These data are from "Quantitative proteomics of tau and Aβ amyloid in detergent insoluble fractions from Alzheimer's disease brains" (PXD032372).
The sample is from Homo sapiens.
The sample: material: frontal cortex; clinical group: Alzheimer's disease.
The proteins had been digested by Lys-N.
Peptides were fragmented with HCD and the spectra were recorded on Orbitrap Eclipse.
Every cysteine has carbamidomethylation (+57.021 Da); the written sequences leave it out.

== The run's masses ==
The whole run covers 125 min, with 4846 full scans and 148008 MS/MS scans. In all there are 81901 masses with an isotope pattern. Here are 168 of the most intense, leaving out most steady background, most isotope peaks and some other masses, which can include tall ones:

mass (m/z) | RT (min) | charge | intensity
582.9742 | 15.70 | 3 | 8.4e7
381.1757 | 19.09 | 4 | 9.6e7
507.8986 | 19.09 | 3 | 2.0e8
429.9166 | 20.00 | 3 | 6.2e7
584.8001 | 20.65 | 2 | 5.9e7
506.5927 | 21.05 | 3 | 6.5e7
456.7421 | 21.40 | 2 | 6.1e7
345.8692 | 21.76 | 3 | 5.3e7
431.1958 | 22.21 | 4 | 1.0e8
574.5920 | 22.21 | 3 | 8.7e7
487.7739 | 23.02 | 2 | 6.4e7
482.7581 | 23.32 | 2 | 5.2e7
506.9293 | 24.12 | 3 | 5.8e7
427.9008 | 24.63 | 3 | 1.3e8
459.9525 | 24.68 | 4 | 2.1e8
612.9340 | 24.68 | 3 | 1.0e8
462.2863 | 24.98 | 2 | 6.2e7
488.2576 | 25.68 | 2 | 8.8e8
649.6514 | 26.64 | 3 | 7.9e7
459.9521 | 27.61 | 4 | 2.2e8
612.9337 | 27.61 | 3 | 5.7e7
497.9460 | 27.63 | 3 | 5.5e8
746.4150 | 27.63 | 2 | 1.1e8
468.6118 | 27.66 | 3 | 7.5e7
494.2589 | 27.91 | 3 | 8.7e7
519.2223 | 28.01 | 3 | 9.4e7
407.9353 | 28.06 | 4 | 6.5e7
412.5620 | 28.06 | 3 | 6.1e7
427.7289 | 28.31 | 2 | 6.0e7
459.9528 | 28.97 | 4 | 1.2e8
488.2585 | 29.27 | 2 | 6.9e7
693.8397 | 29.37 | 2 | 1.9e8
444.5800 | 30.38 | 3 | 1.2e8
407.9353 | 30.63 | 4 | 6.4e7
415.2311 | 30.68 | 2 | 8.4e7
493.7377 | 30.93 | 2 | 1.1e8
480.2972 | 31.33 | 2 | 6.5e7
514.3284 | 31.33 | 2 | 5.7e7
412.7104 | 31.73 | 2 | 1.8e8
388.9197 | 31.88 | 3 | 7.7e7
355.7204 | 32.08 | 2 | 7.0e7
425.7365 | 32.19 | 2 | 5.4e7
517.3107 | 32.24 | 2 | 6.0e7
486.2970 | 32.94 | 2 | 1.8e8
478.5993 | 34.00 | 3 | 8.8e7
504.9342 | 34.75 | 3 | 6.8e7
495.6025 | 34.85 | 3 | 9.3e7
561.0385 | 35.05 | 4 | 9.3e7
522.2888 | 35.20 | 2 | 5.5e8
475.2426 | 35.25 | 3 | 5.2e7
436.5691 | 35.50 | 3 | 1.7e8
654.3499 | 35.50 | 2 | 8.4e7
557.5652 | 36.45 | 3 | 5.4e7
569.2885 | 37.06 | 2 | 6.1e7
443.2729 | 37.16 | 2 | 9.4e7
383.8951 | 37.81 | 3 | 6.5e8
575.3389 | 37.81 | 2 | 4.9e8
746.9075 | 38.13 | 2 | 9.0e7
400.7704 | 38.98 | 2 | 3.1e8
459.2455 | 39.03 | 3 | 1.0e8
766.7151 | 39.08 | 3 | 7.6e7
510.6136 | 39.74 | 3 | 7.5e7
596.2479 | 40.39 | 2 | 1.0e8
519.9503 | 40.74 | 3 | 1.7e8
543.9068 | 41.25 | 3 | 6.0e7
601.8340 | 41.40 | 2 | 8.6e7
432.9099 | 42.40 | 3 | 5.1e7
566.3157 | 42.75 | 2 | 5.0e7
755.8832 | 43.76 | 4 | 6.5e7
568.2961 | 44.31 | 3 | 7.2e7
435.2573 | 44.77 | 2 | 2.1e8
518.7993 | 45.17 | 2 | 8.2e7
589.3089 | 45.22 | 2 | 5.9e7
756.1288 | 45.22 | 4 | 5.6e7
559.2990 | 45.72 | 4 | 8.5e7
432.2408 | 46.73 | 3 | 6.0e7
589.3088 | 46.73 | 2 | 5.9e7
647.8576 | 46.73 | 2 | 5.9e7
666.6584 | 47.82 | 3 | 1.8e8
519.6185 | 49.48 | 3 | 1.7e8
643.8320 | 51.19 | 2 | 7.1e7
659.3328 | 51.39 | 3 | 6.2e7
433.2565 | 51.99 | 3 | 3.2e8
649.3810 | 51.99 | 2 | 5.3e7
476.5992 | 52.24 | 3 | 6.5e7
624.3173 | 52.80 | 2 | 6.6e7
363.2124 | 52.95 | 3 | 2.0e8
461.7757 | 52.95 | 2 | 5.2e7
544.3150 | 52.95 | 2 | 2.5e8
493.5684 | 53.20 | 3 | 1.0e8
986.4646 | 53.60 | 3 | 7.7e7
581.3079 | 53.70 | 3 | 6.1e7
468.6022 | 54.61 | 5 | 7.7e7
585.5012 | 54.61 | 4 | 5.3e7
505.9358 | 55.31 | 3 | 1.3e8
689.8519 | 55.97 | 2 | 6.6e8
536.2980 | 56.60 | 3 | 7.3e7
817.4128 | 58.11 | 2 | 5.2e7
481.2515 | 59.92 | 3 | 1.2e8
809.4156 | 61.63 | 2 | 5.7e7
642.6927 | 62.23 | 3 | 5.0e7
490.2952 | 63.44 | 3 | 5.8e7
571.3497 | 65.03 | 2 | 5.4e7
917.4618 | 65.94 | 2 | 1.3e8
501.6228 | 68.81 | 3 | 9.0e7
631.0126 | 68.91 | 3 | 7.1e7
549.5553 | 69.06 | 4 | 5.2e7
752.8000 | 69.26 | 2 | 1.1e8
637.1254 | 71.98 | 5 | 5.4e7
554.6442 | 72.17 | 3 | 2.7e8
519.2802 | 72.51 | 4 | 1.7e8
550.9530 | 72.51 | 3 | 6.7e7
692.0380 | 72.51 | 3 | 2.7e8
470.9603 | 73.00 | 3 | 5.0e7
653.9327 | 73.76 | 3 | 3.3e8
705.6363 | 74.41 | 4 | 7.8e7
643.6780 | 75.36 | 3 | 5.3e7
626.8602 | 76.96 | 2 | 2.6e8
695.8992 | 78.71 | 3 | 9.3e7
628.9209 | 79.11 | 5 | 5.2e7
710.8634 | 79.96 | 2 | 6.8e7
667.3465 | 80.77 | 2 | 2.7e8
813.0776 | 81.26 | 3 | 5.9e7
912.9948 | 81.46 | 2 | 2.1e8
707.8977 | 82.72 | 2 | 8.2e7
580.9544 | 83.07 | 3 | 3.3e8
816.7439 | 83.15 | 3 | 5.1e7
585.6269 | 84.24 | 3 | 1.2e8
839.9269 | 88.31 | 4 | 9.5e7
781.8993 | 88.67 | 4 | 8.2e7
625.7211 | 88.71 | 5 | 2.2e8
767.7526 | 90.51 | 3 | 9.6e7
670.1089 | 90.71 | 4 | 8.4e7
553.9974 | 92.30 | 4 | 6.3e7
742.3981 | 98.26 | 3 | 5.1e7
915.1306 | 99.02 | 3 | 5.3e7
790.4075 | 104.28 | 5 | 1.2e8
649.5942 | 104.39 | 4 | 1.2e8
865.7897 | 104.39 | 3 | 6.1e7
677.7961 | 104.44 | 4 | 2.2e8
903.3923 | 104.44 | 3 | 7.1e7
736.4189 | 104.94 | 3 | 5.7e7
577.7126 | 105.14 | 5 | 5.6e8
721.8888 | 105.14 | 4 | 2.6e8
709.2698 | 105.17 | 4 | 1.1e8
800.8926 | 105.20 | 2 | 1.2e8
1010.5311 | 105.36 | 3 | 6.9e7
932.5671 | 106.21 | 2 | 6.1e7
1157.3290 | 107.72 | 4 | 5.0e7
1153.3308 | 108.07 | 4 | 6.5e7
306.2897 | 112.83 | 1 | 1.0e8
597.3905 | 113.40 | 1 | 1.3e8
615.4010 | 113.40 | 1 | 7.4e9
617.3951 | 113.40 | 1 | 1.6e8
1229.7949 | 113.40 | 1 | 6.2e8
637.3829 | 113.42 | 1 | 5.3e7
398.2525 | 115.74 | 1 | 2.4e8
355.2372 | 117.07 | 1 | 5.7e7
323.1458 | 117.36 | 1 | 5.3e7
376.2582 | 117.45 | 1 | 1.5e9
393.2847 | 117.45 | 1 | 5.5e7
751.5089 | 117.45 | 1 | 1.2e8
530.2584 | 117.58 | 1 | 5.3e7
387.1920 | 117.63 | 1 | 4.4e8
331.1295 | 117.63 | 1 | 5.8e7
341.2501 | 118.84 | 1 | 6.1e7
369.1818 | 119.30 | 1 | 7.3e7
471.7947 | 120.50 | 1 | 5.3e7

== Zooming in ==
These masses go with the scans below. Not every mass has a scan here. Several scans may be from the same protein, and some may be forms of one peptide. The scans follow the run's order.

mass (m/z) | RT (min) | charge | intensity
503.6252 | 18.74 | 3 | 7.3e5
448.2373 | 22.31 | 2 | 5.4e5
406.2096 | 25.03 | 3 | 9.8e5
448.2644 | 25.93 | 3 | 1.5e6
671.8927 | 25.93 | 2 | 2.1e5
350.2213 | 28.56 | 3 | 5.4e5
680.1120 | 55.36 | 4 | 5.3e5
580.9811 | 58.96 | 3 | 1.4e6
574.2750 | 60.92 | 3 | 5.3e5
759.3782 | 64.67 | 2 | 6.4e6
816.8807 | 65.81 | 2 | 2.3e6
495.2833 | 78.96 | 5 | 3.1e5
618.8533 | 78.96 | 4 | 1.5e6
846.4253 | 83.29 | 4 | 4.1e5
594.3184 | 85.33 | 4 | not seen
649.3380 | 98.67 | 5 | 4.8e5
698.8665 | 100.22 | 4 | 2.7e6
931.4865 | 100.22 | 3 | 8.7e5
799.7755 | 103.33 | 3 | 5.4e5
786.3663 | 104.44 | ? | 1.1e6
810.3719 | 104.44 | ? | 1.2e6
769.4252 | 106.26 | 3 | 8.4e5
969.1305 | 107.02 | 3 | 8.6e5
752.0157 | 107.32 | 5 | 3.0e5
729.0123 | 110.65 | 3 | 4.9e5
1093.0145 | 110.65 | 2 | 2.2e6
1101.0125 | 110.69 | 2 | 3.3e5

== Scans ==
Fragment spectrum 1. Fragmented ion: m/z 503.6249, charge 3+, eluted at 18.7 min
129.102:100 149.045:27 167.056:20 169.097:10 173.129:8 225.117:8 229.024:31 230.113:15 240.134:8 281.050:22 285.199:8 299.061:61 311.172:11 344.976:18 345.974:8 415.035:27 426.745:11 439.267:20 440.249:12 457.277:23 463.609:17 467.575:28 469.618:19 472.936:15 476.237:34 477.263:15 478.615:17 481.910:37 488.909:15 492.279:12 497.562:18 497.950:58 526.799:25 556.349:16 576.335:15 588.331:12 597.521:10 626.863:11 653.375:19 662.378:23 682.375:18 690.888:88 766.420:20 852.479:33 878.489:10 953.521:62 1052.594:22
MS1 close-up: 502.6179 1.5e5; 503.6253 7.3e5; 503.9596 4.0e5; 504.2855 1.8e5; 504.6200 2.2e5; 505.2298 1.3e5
Best hit: KGATVVTGGKRHQLG
Conf.: 99%
Competing matches: nothing close
Protein: Succinate-semialdehyde dehydrogenase, mitochondrial (ALDH5A1, P51649)
Ions assigned: 852.479 -> y8, 426.745 -> y8²⁺, 953.521 -> y9, 477.263 -> y9²⁺, 1052.594 -> y10, 526.799 -> y10²⁺, 576.335 -> y11²⁺, 626.863 -> y12²⁺, 662.378 -> y13²⁺, 690.888 -> y14²⁺, 457.277 -> b5, 556.349 -> b6, 653.375 -> y13-H2O²⁺, 682.375 -> y14-NH3²⁺, 169.097 -> b2-NH3, 240.134 -> b3-NH3, 439.267 -> b5-H2O, 440.249 -> b5-NH3, 588.331 -> b12-NH3²⁺, 497.950 -> p-NH3³⁺, 230.113 -> int(GAT)

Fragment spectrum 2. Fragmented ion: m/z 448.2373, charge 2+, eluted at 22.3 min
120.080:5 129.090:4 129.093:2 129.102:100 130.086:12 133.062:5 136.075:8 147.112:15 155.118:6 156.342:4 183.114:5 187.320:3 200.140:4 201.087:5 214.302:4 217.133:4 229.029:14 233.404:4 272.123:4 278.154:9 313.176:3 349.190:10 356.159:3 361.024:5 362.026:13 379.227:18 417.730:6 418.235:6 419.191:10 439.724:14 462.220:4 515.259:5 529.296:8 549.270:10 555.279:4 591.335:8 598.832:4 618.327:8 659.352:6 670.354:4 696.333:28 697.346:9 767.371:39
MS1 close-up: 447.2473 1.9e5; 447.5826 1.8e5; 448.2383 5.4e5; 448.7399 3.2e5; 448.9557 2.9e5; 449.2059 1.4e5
Best hit: KAFAEAMK
Conf.: 99%
Competing matches: nothing close
Protein: Succinate-semialdehyde dehydrogenase, mitochondrial (ALDH5A1, P51649)
Ions assigned: 147.112 -> y1, 278.154 -> y2, 349.190 -> y3, 549.270 -> y5, 696.333 -> y6, 767.371 -> y7, 200.140 -> b2, 618.327 -> b6, 129.102 -> y1-H2O, 130.086 -> y1-NH3, 183.114 -> b2-NH3, 439.724 -> p-NH3²⁺, 272.123 -> int(AEA), 419.191 -> int(AFAE), 120.080 -> imm F

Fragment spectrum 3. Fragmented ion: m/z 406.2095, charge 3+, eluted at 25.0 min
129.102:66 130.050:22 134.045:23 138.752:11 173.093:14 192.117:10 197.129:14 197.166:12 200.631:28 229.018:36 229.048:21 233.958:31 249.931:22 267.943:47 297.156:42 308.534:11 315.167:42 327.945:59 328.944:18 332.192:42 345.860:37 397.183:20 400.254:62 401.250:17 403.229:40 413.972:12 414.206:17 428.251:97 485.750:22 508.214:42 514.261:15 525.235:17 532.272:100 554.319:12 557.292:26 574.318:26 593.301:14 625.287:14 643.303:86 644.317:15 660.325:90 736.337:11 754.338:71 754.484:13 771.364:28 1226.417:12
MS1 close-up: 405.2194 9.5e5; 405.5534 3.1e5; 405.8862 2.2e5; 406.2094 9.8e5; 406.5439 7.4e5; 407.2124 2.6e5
Best hit: KGEIEQERLD
Conf.: 50%
Competing matches: KGEIEQERID [50%]
The sequence fits with Ile and with Leu.
Protein: Plasma membrane calcium-transporting ATPase 1 (ATP2B1, P20020) (or a close relative)
Ions assigned (first sequence): 134.045 -> y1, 403.229 -> y3, 532.272 -> y4, 660.325 -> y5, 315.167 -> b3, 428.251 -> b4, 557.292 -> b5, 485.750 -> b8²⁺, 514.261 -> y4-H2O, 643.303 -> y5-NH3, 771.364 -> y6-H2O, 297.156 -> b3-H2O, 400.254 -> a4, 414.206 -> int(QER)

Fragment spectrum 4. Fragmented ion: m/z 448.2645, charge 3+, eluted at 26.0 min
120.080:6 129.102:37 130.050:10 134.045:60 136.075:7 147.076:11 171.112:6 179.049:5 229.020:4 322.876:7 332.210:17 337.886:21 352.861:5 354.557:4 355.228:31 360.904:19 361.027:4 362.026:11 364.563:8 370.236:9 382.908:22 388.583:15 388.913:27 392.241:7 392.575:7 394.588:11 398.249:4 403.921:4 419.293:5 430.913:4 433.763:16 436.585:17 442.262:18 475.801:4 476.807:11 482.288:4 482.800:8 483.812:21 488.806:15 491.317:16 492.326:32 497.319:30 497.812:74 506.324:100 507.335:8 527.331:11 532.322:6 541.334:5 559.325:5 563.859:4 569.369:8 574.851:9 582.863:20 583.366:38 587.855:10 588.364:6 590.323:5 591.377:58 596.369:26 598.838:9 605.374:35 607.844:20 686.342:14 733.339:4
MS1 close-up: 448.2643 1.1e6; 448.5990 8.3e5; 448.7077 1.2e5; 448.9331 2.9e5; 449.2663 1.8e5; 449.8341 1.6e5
Best hit: KLRVLARSSPTD
Conf.: 90%
Competing matches: nothing close
Protein: Plasma membrane calcium-transporting ATPase 1 (ATP2B1, P20020) (or a close relative)
Ions assigned: 134.045 -> y1, 607.844 -> y11²⁺, 419.293 -> b7²⁺, 506.324 -> b9²⁺, 605.374 -> b11²⁺, 598.838 -> y11-H2O²⁺, 497.319 -> b9-H2O²⁺, 497.812 -> b9-NH3²⁺, 596.369 -> b11-H2O²⁺, 442.262 -> p-H2O³⁺

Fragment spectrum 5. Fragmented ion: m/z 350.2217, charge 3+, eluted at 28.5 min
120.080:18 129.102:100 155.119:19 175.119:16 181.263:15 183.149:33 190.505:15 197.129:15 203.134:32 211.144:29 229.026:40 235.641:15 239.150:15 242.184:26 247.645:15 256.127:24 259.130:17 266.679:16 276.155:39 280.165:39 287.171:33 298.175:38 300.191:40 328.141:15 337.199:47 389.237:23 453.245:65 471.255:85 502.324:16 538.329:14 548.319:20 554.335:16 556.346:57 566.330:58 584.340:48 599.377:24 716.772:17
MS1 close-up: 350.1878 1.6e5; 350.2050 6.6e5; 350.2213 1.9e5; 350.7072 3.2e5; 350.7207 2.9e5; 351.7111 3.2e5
Best hit: KHAIPIIKE
Conf.: 99%
Competing matches: nothing close
Protein: ATP-dependent RNA helicase DDX3X (DDX3X, O00571)
Ions assigned: 276.155 -> y2, 389.237 -> y3, 502.324 -> y4, 599.377 -> y5, 300.191 -> y5²⁺, 337.199 -> b3, 259.130 -> y2-NH3

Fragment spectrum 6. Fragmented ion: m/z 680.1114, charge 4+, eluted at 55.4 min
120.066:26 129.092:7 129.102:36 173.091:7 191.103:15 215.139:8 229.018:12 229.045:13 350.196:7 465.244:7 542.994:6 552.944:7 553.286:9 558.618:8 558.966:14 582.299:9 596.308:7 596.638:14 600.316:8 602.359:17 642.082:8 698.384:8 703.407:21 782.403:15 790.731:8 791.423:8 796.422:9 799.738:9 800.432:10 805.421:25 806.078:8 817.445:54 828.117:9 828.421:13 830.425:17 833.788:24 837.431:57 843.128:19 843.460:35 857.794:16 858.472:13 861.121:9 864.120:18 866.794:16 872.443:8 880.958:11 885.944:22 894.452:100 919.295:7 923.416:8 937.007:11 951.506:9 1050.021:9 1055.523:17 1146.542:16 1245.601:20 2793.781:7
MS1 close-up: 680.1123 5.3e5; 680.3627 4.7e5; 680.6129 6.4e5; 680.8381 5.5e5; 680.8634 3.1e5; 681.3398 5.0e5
Best hit: KCQRAGITVRMVTGDNINTARAIAT
Conf.: 90%
Competing matches: nothing close
Protein: Plasma membrane calcium-transporting ATPase 1 (ATP2B1, P20020)
Ions assigned: 120.066 -> y1, 191.103 -> y2, 602.359 -> y6, 703.407 -> y7, 817.445 -> y8, 837.431 -> b15²⁺, 558.618 -> b15³⁺, 894.452 -> b16²⁺, 596.638 -> b16³⁺, 805.421 -> b22³⁺, 866.794 -> b24³⁺, 173.091 -> y2-H2O, 800.432 -> y8-NH3, 796.422 -> b7-H2O, 828.421 -> b15-H2O²⁺, 885.944 -> b16-NH3²⁺, 1050.021 -> b19-NH3²⁺, 215.139 -> int(IT)

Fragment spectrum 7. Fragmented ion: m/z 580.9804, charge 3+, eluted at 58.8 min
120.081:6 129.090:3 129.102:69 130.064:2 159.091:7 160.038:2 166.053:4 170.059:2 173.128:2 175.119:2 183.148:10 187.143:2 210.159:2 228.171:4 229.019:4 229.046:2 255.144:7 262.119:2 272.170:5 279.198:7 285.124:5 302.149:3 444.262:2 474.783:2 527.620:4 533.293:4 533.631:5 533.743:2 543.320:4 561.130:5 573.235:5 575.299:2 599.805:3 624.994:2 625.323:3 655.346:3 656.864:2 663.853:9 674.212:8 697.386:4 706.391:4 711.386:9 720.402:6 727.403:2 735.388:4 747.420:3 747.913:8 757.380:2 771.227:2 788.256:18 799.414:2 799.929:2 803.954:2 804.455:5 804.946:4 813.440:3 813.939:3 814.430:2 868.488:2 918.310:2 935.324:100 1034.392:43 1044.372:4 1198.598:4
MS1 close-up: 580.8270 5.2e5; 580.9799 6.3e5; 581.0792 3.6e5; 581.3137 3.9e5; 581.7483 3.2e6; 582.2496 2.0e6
Best hit: KGEIEQERIDKIWP
Conf.: 90%
Competing matches: nothing close
Protein: Plasma membrane calcium-transporting ATPase 1 (ATP2B1, P20020) (or a close relative)
Ions assigned: 302.149 -> y2, 543.320 -> y4, 272.170 -> y4²⁺, 1198.598 -> b10, 599.805 -> b10²⁺, 663.853 -> b11²⁺, 720.402 -> b12²⁺, 813.440 -> b13²⁺, 533.293 -> b9-H2O²⁺, 655.346 -> b11-NH3²⁺, 711.386 -> b12-H2O²⁺, 575.299 -> p-NH3³⁺, 159.091 -> imm W, 813.939 -> b13²⁺ iso1

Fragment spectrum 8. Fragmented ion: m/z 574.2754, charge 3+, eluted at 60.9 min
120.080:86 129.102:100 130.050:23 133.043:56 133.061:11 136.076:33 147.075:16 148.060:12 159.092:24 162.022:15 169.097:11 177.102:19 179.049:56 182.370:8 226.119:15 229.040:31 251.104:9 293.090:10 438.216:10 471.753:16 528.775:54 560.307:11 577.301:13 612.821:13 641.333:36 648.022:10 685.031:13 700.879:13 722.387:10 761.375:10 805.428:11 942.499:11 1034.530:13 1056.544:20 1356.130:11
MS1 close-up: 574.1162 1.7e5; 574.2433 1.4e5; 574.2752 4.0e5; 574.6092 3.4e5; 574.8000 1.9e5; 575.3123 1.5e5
Best hit: KLTALDYHNPAGFNC
Conf.: 99%
Competing matches: nothing close
Protein: RNA transcription, translation and transport factor protein (RTRAF, Q9Y224)
Ions assigned: 179.049 -> y1, 293.090 -> y2, 942.499 -> b8, 471.753 -> b8²⁺, 1056.544 -> b9, 528.775 -> b9²⁺, 577.301 -> b10²⁺, 612.821 -> b11²⁺, 641.333 -> b12²⁺, 169.097 -> int(PA), 226.119 -> int(PAG), 120.080 -> imm F, 133.043 -> imm C(cam), 136.076 -> imm Y

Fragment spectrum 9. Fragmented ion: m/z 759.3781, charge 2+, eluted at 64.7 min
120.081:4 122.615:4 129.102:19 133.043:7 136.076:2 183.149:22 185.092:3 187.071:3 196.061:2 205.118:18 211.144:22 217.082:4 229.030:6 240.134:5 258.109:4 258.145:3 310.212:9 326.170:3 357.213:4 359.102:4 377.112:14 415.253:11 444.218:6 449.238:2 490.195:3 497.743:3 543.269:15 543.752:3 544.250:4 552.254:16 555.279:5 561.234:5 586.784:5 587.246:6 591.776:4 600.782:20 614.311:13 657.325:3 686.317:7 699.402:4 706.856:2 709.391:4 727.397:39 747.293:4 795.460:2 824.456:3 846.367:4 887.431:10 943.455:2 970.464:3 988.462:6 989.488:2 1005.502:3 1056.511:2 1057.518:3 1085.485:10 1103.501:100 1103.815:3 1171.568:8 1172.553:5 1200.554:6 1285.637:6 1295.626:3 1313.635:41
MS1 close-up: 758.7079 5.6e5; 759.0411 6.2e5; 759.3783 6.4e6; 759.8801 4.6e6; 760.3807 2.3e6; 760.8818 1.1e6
Best hit: KEVGEAICTDPLVS
Conf.: 99%
Competing matches: nothing close
Protein: Succinate-semialdehyde dehydrogenase, mitochondrial (ALDH5A1, P51649)
Ions assigned: 205.118 -> y2, 415.253 -> y4, 258.145 -> b2, 357.213 -> b3, 543.269 -> b5, 614.311 -> b6, 727.397 -> b7, 887.431 -> b8, 444.218 -> b8²⁺, 988.462 -> b9, 1103.501 -> b10, 552.254 -> b10²⁺, 1200.554 -> b11, 600.782 -> b11²⁺, 1313.635 -> b12, 657.325 -> b12²⁺, 706.856 -> b13²⁺, 240.134 -> b2-H2O, 709.391 -> b7-H2O, 970.464 -> b9-H2O, 1085.485 -> b10-H2O, 591.776 -> b11-H2O²⁺, 1295.626 -> b12-H2O, 699.402 -> a7, 1172.553 -> a11, 1285.637 -> a12, 183.149 -> int(PL-CO), 187.071 -> int(GE), 211.144 -> int(PL), 217.082 -> int(TD), 258.109 -> int(GEA), 310.212 -> int(PLV), 326.170 -> int(DPL), 359.102 -> int(CTD-H2O), 377.112 -> int(CTD), 490.195 -> int(ICTD), 133.043 -> imm C(cam)

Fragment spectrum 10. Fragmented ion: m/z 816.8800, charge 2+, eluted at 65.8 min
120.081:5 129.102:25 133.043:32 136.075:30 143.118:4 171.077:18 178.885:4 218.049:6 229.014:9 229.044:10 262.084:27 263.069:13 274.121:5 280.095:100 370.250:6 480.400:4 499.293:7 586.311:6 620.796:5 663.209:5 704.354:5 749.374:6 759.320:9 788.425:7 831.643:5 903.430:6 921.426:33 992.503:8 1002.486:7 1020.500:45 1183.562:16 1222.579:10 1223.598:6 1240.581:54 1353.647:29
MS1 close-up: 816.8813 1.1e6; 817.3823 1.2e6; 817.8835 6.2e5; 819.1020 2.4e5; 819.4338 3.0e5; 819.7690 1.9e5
Best hit: KIQESYGDVYGICT
Conf.: 99%
Competing matches: nothing close
Protein: Plasma membrane calcium-transporting ATPase 1 (ATP2B1, P20020)
Ions assigned: 280.095 -> y2, 370.250 -> b3, 499.293 -> b4, 586.311 -> b5, 749.374 -> b6, 921.426 -> b8, 1020.500 -> b9, 1183.562 -> b10, 1240.581 -> b11, 620.796 -> b11²⁺, 1353.647 -> b12, 262.084 -> y2-H2O, 903.430 -> b8-H2O, 1002.486 -> b9-H2O, 1222.579 -> b11-H2O, 992.503 -> a9, 274.121 -> int(IC), 133.043 -> imm C(cam), 136.075 -> imm Y

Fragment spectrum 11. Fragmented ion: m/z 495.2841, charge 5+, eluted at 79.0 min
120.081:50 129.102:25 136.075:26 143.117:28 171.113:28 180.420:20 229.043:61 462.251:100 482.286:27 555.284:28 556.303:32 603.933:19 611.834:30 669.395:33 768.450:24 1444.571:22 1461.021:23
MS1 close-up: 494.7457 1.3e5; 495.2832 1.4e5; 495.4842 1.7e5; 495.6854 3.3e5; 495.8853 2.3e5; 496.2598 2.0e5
Best hit: KINEAIVAVQAIIADPKTDHRLG
Conf.: 90%
Competing matches: nothing close
Protein: RNA transcription, translation and transport factor protein (RTRAF, Q9Y224)
Ions assigned: 482.286 -> y4, 462.251 -> y8²⁺, 555.284 -> y10²⁺, 611.834 -> y11²⁺, 556.303 -> b5, 669.395 -> b6, 768.450 -> b7, 171.113 -> y2-H2O

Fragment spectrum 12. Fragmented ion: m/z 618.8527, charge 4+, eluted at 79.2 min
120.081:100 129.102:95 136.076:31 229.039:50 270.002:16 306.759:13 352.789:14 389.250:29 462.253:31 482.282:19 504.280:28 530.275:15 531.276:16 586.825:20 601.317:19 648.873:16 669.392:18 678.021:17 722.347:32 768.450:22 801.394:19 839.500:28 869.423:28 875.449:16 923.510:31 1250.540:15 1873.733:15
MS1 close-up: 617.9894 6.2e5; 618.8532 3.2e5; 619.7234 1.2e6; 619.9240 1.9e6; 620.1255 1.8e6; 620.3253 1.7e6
The same neutral mass as scan 11, in a different charge state and at about the same time. The peaks in common include scan 11's b6, b7, y4 and y8²⁺.
Best hit: KINEAIVAVQAIIADPKTDHRLG
Conf.: 60%
Competing matches: nothing close
Protein: RNA transcription, translation and transport factor protein (RTRAF, Q9Y224), if the peptide is right
Ions assigned: 482.282 -> y4, 923.510 -> y8, 462.253 -> y8²⁺, 586.825 -> y22⁴⁺, 669.392 -> b6, 768.450 -> b7, 839.500 -> b8
Probable second peptide in the scan: KCSVIRDSLLQDGEFSMDLRT, charge 4, m/z 618.31; its peaks: 389.250 -> y3, 504.280 -> y4, 722.347 -> y6, 869.423 -> y7

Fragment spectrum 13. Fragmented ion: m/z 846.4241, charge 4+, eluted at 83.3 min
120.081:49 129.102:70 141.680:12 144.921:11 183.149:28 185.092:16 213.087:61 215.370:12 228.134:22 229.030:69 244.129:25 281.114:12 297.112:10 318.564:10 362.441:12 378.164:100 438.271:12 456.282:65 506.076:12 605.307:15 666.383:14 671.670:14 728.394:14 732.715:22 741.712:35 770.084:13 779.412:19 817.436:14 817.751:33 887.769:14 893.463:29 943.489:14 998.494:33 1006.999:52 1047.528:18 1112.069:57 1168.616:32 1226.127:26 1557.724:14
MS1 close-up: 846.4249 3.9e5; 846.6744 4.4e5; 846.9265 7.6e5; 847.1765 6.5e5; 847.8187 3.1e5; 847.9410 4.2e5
Best hit: KDLVPDNSKTADNATKNAEPLINLDVNNPDF
Conf.: 90%
Competing matches: nothing close
Protein: RNA transcription, translation and transport factor protein (RTRAF, Q9Y224)
Ions assigned: 281.114 -> y2, 378.164 -> y3, 244.129 -> b2, 456.282 -> b4, 1006.999 -> b19²⁺, 671.670 -> b19³⁺, 1112.069 -> b21²⁺, 741.712 -> b21³⁺, 1168.616 -> b22²⁺, 779.412 -> b22³⁺, 817.436 -> b23³⁺, 893.463 -> b25³⁺, 438.271 -> b4-H2O, 998.494 -> b19-NH3²⁺, 185.092 -> int(PD-CO), 213.087 -> int(PD), 228.134 -> int(IN), 666.383 -> int(PLINLD), 120.081 -> imm F

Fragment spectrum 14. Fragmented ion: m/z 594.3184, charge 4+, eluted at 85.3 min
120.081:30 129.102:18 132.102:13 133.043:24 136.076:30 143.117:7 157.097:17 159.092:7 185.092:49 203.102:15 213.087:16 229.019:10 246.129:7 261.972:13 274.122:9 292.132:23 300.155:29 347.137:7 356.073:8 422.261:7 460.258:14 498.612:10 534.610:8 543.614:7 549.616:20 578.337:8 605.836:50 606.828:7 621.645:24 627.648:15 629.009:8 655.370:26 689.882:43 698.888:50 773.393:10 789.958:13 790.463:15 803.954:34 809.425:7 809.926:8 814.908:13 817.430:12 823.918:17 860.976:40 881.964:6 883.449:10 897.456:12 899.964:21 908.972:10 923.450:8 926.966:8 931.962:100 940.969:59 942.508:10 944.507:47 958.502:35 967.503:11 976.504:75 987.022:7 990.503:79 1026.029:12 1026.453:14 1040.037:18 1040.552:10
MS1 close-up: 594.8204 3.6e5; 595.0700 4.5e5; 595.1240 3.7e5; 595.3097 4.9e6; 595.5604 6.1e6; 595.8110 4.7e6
Best hit: KRPFERLPADVSPINCSLCL selected as M+2
Conf.: 90%
Competing matches: nothing close
Protein: Puromycin-sensitive aminopeptidase-like protein (NPEPPSL1, A6NEC2)
Ions assigned: 132.102 -> y1, 292.132 -> y2, 605.836 -> b10²⁺, 655.370 -> b11²⁺, 698.888 -> b12²⁺, 498.612 -> b13³⁺, 803.954 -> b14²⁺, 860.976 -> b15²⁺, 274.122 -> y2-H2O, 689.882 -> b12-H2O²⁺, 120.081 -> imm F, 133.043 -> imm C(cam)

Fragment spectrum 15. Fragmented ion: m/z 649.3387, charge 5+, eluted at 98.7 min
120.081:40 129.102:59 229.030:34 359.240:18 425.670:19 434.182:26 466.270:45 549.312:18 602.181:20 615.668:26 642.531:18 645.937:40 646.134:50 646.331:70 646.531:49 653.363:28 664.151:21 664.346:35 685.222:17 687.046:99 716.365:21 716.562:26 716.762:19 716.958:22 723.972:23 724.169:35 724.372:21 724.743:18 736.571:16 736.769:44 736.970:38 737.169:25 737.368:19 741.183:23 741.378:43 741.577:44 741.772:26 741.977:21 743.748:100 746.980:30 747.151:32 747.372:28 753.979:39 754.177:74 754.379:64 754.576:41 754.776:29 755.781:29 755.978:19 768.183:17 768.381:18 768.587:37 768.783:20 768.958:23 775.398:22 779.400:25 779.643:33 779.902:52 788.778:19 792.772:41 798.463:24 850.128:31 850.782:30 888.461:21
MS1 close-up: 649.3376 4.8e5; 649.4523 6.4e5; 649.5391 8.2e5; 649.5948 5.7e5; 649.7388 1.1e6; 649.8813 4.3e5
Best hit: KEANHDGDFGITLAELRALMELRSTDALR
Conf.: 90%
Competing matches: nothing close
Protein: Plasma membrane calcium-transporting ATPase 1 (ATP2B1, P20020)
Ions assigned: 359.240 -> y3, 466.270 -> y8²⁺, 615.668 -> y16³⁺, 653.363 -> y17³⁺, 687.046 -> y18³⁺, 724.743 -> y19³⁺, 743.748 -> y20³⁺, 792.772 -> y21³⁺, 850.128 -> y23³⁺, 888.461 -> y24³⁺, 434.182 -> b8²⁺, 425.670 -> b8-NH3²⁺, 645.937 -> p-NH3⁵⁺, 120.081 -> imm F, 646.134 -> p-NH3⁵⁺ iso1, 646.331 -> p-NH3⁵⁺ iso2, 646.531 -> p-NH3⁵⁺ iso3

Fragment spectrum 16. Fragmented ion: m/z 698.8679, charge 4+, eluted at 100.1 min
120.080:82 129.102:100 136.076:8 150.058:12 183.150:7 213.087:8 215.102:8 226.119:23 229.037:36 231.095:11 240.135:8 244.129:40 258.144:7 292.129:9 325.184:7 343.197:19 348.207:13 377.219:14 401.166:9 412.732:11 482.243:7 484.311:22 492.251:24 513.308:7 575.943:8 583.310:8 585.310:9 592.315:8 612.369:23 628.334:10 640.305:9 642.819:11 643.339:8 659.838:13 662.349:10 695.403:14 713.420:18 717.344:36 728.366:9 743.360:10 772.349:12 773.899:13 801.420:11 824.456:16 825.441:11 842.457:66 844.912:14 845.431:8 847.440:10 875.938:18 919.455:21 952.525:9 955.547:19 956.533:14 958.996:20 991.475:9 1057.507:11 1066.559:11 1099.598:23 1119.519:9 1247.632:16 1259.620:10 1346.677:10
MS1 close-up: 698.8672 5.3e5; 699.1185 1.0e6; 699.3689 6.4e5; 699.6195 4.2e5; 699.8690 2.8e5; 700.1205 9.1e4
Best hit: KELLQTELSGFLDAQKDVDAVDKVM
Conf.: 99%
Competing matches: nothing close
Protein: Protein S100-A1 (S100A1, P23297)
Ions assigned: 150.058 -> y1, 377.219 -> y3, 492.251 -> y4, 662.349 -> y6, 991.475 -> y9, 1247.632 -> y11, 659.838 -> y12²⁺, 717.344 -> y13²⁺, 773.899 -> y14²⁺, 847.440 -> y15²⁺, 875.938 -> y16²⁺, 919.455 -> y17²⁺, 258.144 -> b2, 484.311 -> b4, 612.369 -> b5, 713.420 -> b6, 842.457 -> b7, 955.547 -> b8, 1099.598 -> b10, 958.996 -> b17²⁺, 1259.620 -> y23-NH3²⁺, 240.135 -> b2-H2O, 695.403 -> b6-H2O, 348.207 -> b6-H2O²⁺, 824.456 -> b7-H2O, 825.441 -> b7-NH3, 412.732 -> b7-H2O²⁺, 213.087 -> int(TE-H2O), 215.102 -> int(DV), 231.095 -> int(TE), 244.129 -> int(KD), 292.129 -> int(SGF), 325.184 -> int(LQT-H2O), 343.197 -> int(LQT), 401.166 -> int(DVDA), 120.080 -> imm F

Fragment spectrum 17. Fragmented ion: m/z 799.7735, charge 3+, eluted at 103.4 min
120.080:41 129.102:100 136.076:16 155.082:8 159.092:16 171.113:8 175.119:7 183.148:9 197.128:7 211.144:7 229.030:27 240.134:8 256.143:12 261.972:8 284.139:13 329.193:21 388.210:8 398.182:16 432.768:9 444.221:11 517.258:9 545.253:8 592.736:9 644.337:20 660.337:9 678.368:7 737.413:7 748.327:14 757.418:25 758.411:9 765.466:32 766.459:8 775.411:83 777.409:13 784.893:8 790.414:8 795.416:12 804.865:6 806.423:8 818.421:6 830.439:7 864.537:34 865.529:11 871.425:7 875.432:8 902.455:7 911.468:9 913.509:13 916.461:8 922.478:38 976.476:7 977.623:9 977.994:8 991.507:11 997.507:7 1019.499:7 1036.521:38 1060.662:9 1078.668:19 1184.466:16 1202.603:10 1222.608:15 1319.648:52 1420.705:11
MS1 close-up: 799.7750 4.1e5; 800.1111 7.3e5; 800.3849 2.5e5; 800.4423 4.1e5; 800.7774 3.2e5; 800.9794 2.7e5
Best hit: KQPIGVAAVITPWNFPSAMITR
Conf.: 90%
Competing matches: nothing close
Protein: Succinate-semialdehyde dehydrogenase, mitochondrial (ALDH5A1, P51649)
Ions assigned: 175.119 -> y1, 678.368 -> y6, 775.411 -> y7, 388.210 -> y7²⁺, 922.478 -> y8, 1036.521 -> y9, 1222.608 -> y10, 1319.648 -> y11, 660.337 -> y11²⁺, 1420.705 -> y12, 765.466 -> b8, 864.537 -> b9, 432.768 -> b9²⁺, 977.623 -> b10, 1078.668 -> b11, 1019.499 -> y9-NH3, 240.134 -> b2-NH3, 120.080 -> b2-H2O²⁺, 1060.662 -> b11-H2O, 171.113 -> int(IG), 183.148 -> int(PI-CO), 211.144 -> int(PI), 256.143 -> int(PW-CO), 284.139 -> int(PW), 398.182 -> int(PWN), 545.253 -> int(PWNF), 159.092 -> imm W

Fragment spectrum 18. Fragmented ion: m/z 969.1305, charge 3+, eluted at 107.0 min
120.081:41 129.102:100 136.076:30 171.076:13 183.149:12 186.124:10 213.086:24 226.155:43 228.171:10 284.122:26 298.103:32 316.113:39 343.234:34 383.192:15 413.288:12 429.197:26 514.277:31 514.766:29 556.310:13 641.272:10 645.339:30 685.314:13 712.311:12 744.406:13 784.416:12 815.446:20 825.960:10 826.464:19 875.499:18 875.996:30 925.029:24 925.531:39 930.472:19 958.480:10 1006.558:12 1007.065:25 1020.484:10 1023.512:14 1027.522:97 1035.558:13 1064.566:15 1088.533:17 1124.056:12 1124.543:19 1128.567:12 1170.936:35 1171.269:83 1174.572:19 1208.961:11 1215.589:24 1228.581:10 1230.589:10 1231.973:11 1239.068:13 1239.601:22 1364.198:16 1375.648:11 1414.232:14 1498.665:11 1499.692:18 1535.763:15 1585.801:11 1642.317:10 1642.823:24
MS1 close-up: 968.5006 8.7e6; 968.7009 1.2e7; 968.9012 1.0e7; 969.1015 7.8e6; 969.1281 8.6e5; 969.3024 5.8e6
Best hit: (ac)-GSELETAMETLINVFHAHSGKEGDKY
Conf.: 90%
Competing matches: nothing close
Protein: Protein S100-A1 (S100A1, P23297)
Ions assigned: 1020.484 -> y9, 1228.581 -> y11, 1375.648 -> y12, 958.480 -> y17²⁺, 1088.533 -> y19²⁺, 1124.056 -> y20²⁺, 1174.572 -> y21²⁺, 1239.068 -> y22²⁺, 316.113 -> b3, 429.197 -> b4, 1230.589 -> y22-NH3²⁺, 298.103 -> b3-H2O, 641.272 -> b6-H2O, 712.311 -> b7-H2O, 120.081 -> imm F, 136.076 -> imm Y

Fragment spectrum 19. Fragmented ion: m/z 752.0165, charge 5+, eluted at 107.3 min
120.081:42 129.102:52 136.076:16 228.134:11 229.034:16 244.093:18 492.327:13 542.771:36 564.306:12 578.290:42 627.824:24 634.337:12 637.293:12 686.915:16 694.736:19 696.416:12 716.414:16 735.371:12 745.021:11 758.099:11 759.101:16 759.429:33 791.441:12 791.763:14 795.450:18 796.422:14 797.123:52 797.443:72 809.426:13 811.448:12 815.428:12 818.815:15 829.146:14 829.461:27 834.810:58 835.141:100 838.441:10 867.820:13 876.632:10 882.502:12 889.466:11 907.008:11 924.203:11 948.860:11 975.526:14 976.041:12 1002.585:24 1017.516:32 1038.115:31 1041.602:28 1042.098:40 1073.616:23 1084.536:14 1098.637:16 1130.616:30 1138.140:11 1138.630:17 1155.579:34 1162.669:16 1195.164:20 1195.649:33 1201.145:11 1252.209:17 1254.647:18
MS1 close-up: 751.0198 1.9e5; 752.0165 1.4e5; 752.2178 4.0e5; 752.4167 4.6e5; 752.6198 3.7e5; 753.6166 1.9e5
Best hit: KHILGFDTGDAVLNEAAQILRLLHIEELRELQT
Conf.: 99%
Competing matches: nothing close
Protein: RNA transcription, translation and transport factor protein (RTRAF, Q9Y224)
Ions assigned: 759.429 -> y6, 1017.516 -> y8, 1130.616 -> y9, 634.337 -> y10²⁺, 1002.585 -> y16²⁺, 1038.115 -> y17²⁺, 1073.616 -> y18²⁺, 1138.140 -> y19²⁺, 759.101 -> y19³⁺, 1195.164 -> y20²⁺, 797.123 -> y20³⁺, 834.810 -> y21³⁺, 867.820 -> y22³⁺, 948.860 -> y25³⁺, 492.327 -> b4, 696.416 -> b6, 811.448 -> b7, 1084.536 -> b10, 542.771 -> b10²⁺, 1155.579 -> b11, 578.290 -> b11²⁺, 1254.647 -> b12, 627.824 -> b12²⁺, 228.134 -> int(LN), 244.093 -> int(NE), 120.081 -> imm F, 835.141 -> y21³⁺ iso1

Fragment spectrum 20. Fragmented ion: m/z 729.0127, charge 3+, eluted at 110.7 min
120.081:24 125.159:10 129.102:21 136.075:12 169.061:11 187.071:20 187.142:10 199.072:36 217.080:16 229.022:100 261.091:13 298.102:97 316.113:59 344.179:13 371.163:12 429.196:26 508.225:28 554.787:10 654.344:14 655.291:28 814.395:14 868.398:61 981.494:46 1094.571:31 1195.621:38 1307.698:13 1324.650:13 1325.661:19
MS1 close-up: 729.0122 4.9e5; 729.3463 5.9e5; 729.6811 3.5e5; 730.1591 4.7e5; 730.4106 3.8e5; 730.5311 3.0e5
Against scan 18, the neutral mass is about 720.35 Da lighter. Shared peaks include that scan's b3 and b4. Shifted by that mass, divided by the ion's charge: scan 18's y11 to 508.225 (y5 here), y12 to 655.291 (y6 here), y21²⁺ to 814.395 (y15²⁺ here).
Best hit: (ac)-GSELETAMETLINVFHAHSG
Conf.: 99%
Competing matches: nothing close
Protein: Protein S100-A1 (S100A1, P23297)
Ions assigned: 371.163 -> y4, 508.225 -> y5, 655.291 -> y6, 868.398 -> y8, 981.494 -> y9, 1094.571 -> y10, 1195.621 -> y11, 1324.650 -> y12, 814.395 -> y15²⁺, 187.071 -> b2, 316.113 -> b3, 429.196 -> b4, 169.061 -> b2-H2O, 298.102 -> b3-H2O, 199.072 -> int(SE-H2O), 217.080 -> int(SE), 261.091 -> int(ME), 344.179 -> int(LET), 120.081 -> imm F, 1325.661 -> y12 iso1

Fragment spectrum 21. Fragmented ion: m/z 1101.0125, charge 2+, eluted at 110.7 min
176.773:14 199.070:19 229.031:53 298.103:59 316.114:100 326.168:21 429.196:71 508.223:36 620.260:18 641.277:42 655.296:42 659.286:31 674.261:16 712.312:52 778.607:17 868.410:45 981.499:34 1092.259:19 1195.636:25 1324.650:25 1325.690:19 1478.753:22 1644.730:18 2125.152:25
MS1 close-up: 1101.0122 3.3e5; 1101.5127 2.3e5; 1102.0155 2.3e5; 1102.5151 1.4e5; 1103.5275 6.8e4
Compared with scan 20, this peptide measures about 15.99 Da heavier. Shared peaks include scan 20's b3, b4, y5, y6, y8, y9, y11 and y12.
Best hit: (ac)-GSELETAM(ox)ETLINVFHAHSG
Conf.: 90%
Competing matches: nothing close
Protein: Protein S100-A1 (S100A1, P23297)
Ions assigned: 508.223 -> y5, 655.296 -> y6, 868.410 -> y8, 981.499 -> y9, 1195.636 -> y11, 1324.650 -> y12, 316.114 -> b3, 429.196 -> b4, 659.286 -> b6, 298.103 -> b3-H2O, 641.277 -> b6-H2O, 712.312 -> b7-H2O

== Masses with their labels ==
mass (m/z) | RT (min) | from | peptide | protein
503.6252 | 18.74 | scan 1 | KGATVVTGGKRHQLG | ALDH5A1
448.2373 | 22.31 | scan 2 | KAFAEAMK | ALDH5A1
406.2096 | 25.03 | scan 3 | KGEIEQERLD (I or L uncertain) | ATP2B1 (or a close relative)
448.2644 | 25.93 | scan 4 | KLRVLARSSPTD | ATP2B1 (or a close relative)
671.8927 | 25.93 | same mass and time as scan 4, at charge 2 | KLRVLARSSPTD | ATP2B1 (or a close relative)
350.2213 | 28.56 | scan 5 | KHAIPIIKE | DDX3X
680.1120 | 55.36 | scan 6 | KCQRAGITVRMVTGDNINTARAIAT | ATP2B1
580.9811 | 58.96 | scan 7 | KGEIEQERIDKIWP | ATP2B1 (or a close relative)
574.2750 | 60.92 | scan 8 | KLTALDYHNPAGFNC | RTRAF
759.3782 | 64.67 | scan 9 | KEVGEAICTDPLVS | ALDH5A1
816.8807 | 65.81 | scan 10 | KIQESYGDVYGICT | ATP2B1
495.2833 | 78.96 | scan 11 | KINEAIVAVQAIIADPKTDHRLG | RTRAF
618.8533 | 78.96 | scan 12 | KINEAIVAVQAIIADPKTDHRLG (uncertain) | RTRAF, if the peptide is right
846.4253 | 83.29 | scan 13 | KDLVPDNSKTADNATKNAEPLINLDVNNPDF | RTRAF
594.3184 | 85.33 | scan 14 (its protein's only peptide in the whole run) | KRPFERLPADVSPINCSLCL selected as M+2 | NPEPPSL1 (rests on one peptide)
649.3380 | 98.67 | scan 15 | KEANHDGDFGITLAELRALMELRSTDALR | ATP2B1
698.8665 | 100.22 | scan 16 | KELLQTELSGFLDAQKDVDAVDKVM | S100A1
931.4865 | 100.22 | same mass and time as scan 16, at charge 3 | KELLQTELSGFLDAQKDVDAVDKVM | S100A1
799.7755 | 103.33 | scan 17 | KQPIGVAAVITPWNFPSAMITR | ALDH5A1
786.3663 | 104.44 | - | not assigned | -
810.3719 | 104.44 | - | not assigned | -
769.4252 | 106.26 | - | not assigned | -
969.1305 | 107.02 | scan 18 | (ac)-GSELETAMETLINVFHAHSGKEGDKY | S100A1
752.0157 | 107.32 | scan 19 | KHILGFDTGDAVLNEAAQILRLLHIEELRELQT | RTRAF
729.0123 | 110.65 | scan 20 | (ac)-GSELETAMETLINVFHAHSG | S100A1
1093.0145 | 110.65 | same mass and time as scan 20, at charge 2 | (ac)-GSELETAMETLINVFHAHSG | S100A1
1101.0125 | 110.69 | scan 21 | (ac)-GSELETAM(ox)ETLINVFHAHSG | S100A1

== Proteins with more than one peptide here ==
- Scans 1, 2, 9 and 17: 4 peptides of Succinate-semialdehyde dehydrogenase, mitochondrial (ALDH5A1, P51649). These scans cover residues 192-213, 265-278, 358-365 and 402-416 of its 535 residues.
- Scans 3, 4, 6, 7, 10 and 15: 6 peptides of Plasma membrane calcium-transporting ATPase 1 (ATP2B1, P20020). These scans cover residues 19-61, 696-720 and 747-772 of its 1220 residues. 3 of the peptides could also come from a close relative.
- Scans 8, 11, 13 and 19: 4 peptides of RNA transcription, translation and transport factor protein (RTRAF, Q9Y224). These scans cover residues 5-19, 100-130 and 185-240 of its 244 residues. Scan 12 may belong here too.
- Scans 16, 18, 20 and 21: 3 peptides of Protein S100-A1 (S100A1, P23297). These scans cover residues 2-27 and 35-59 of its 94 residues.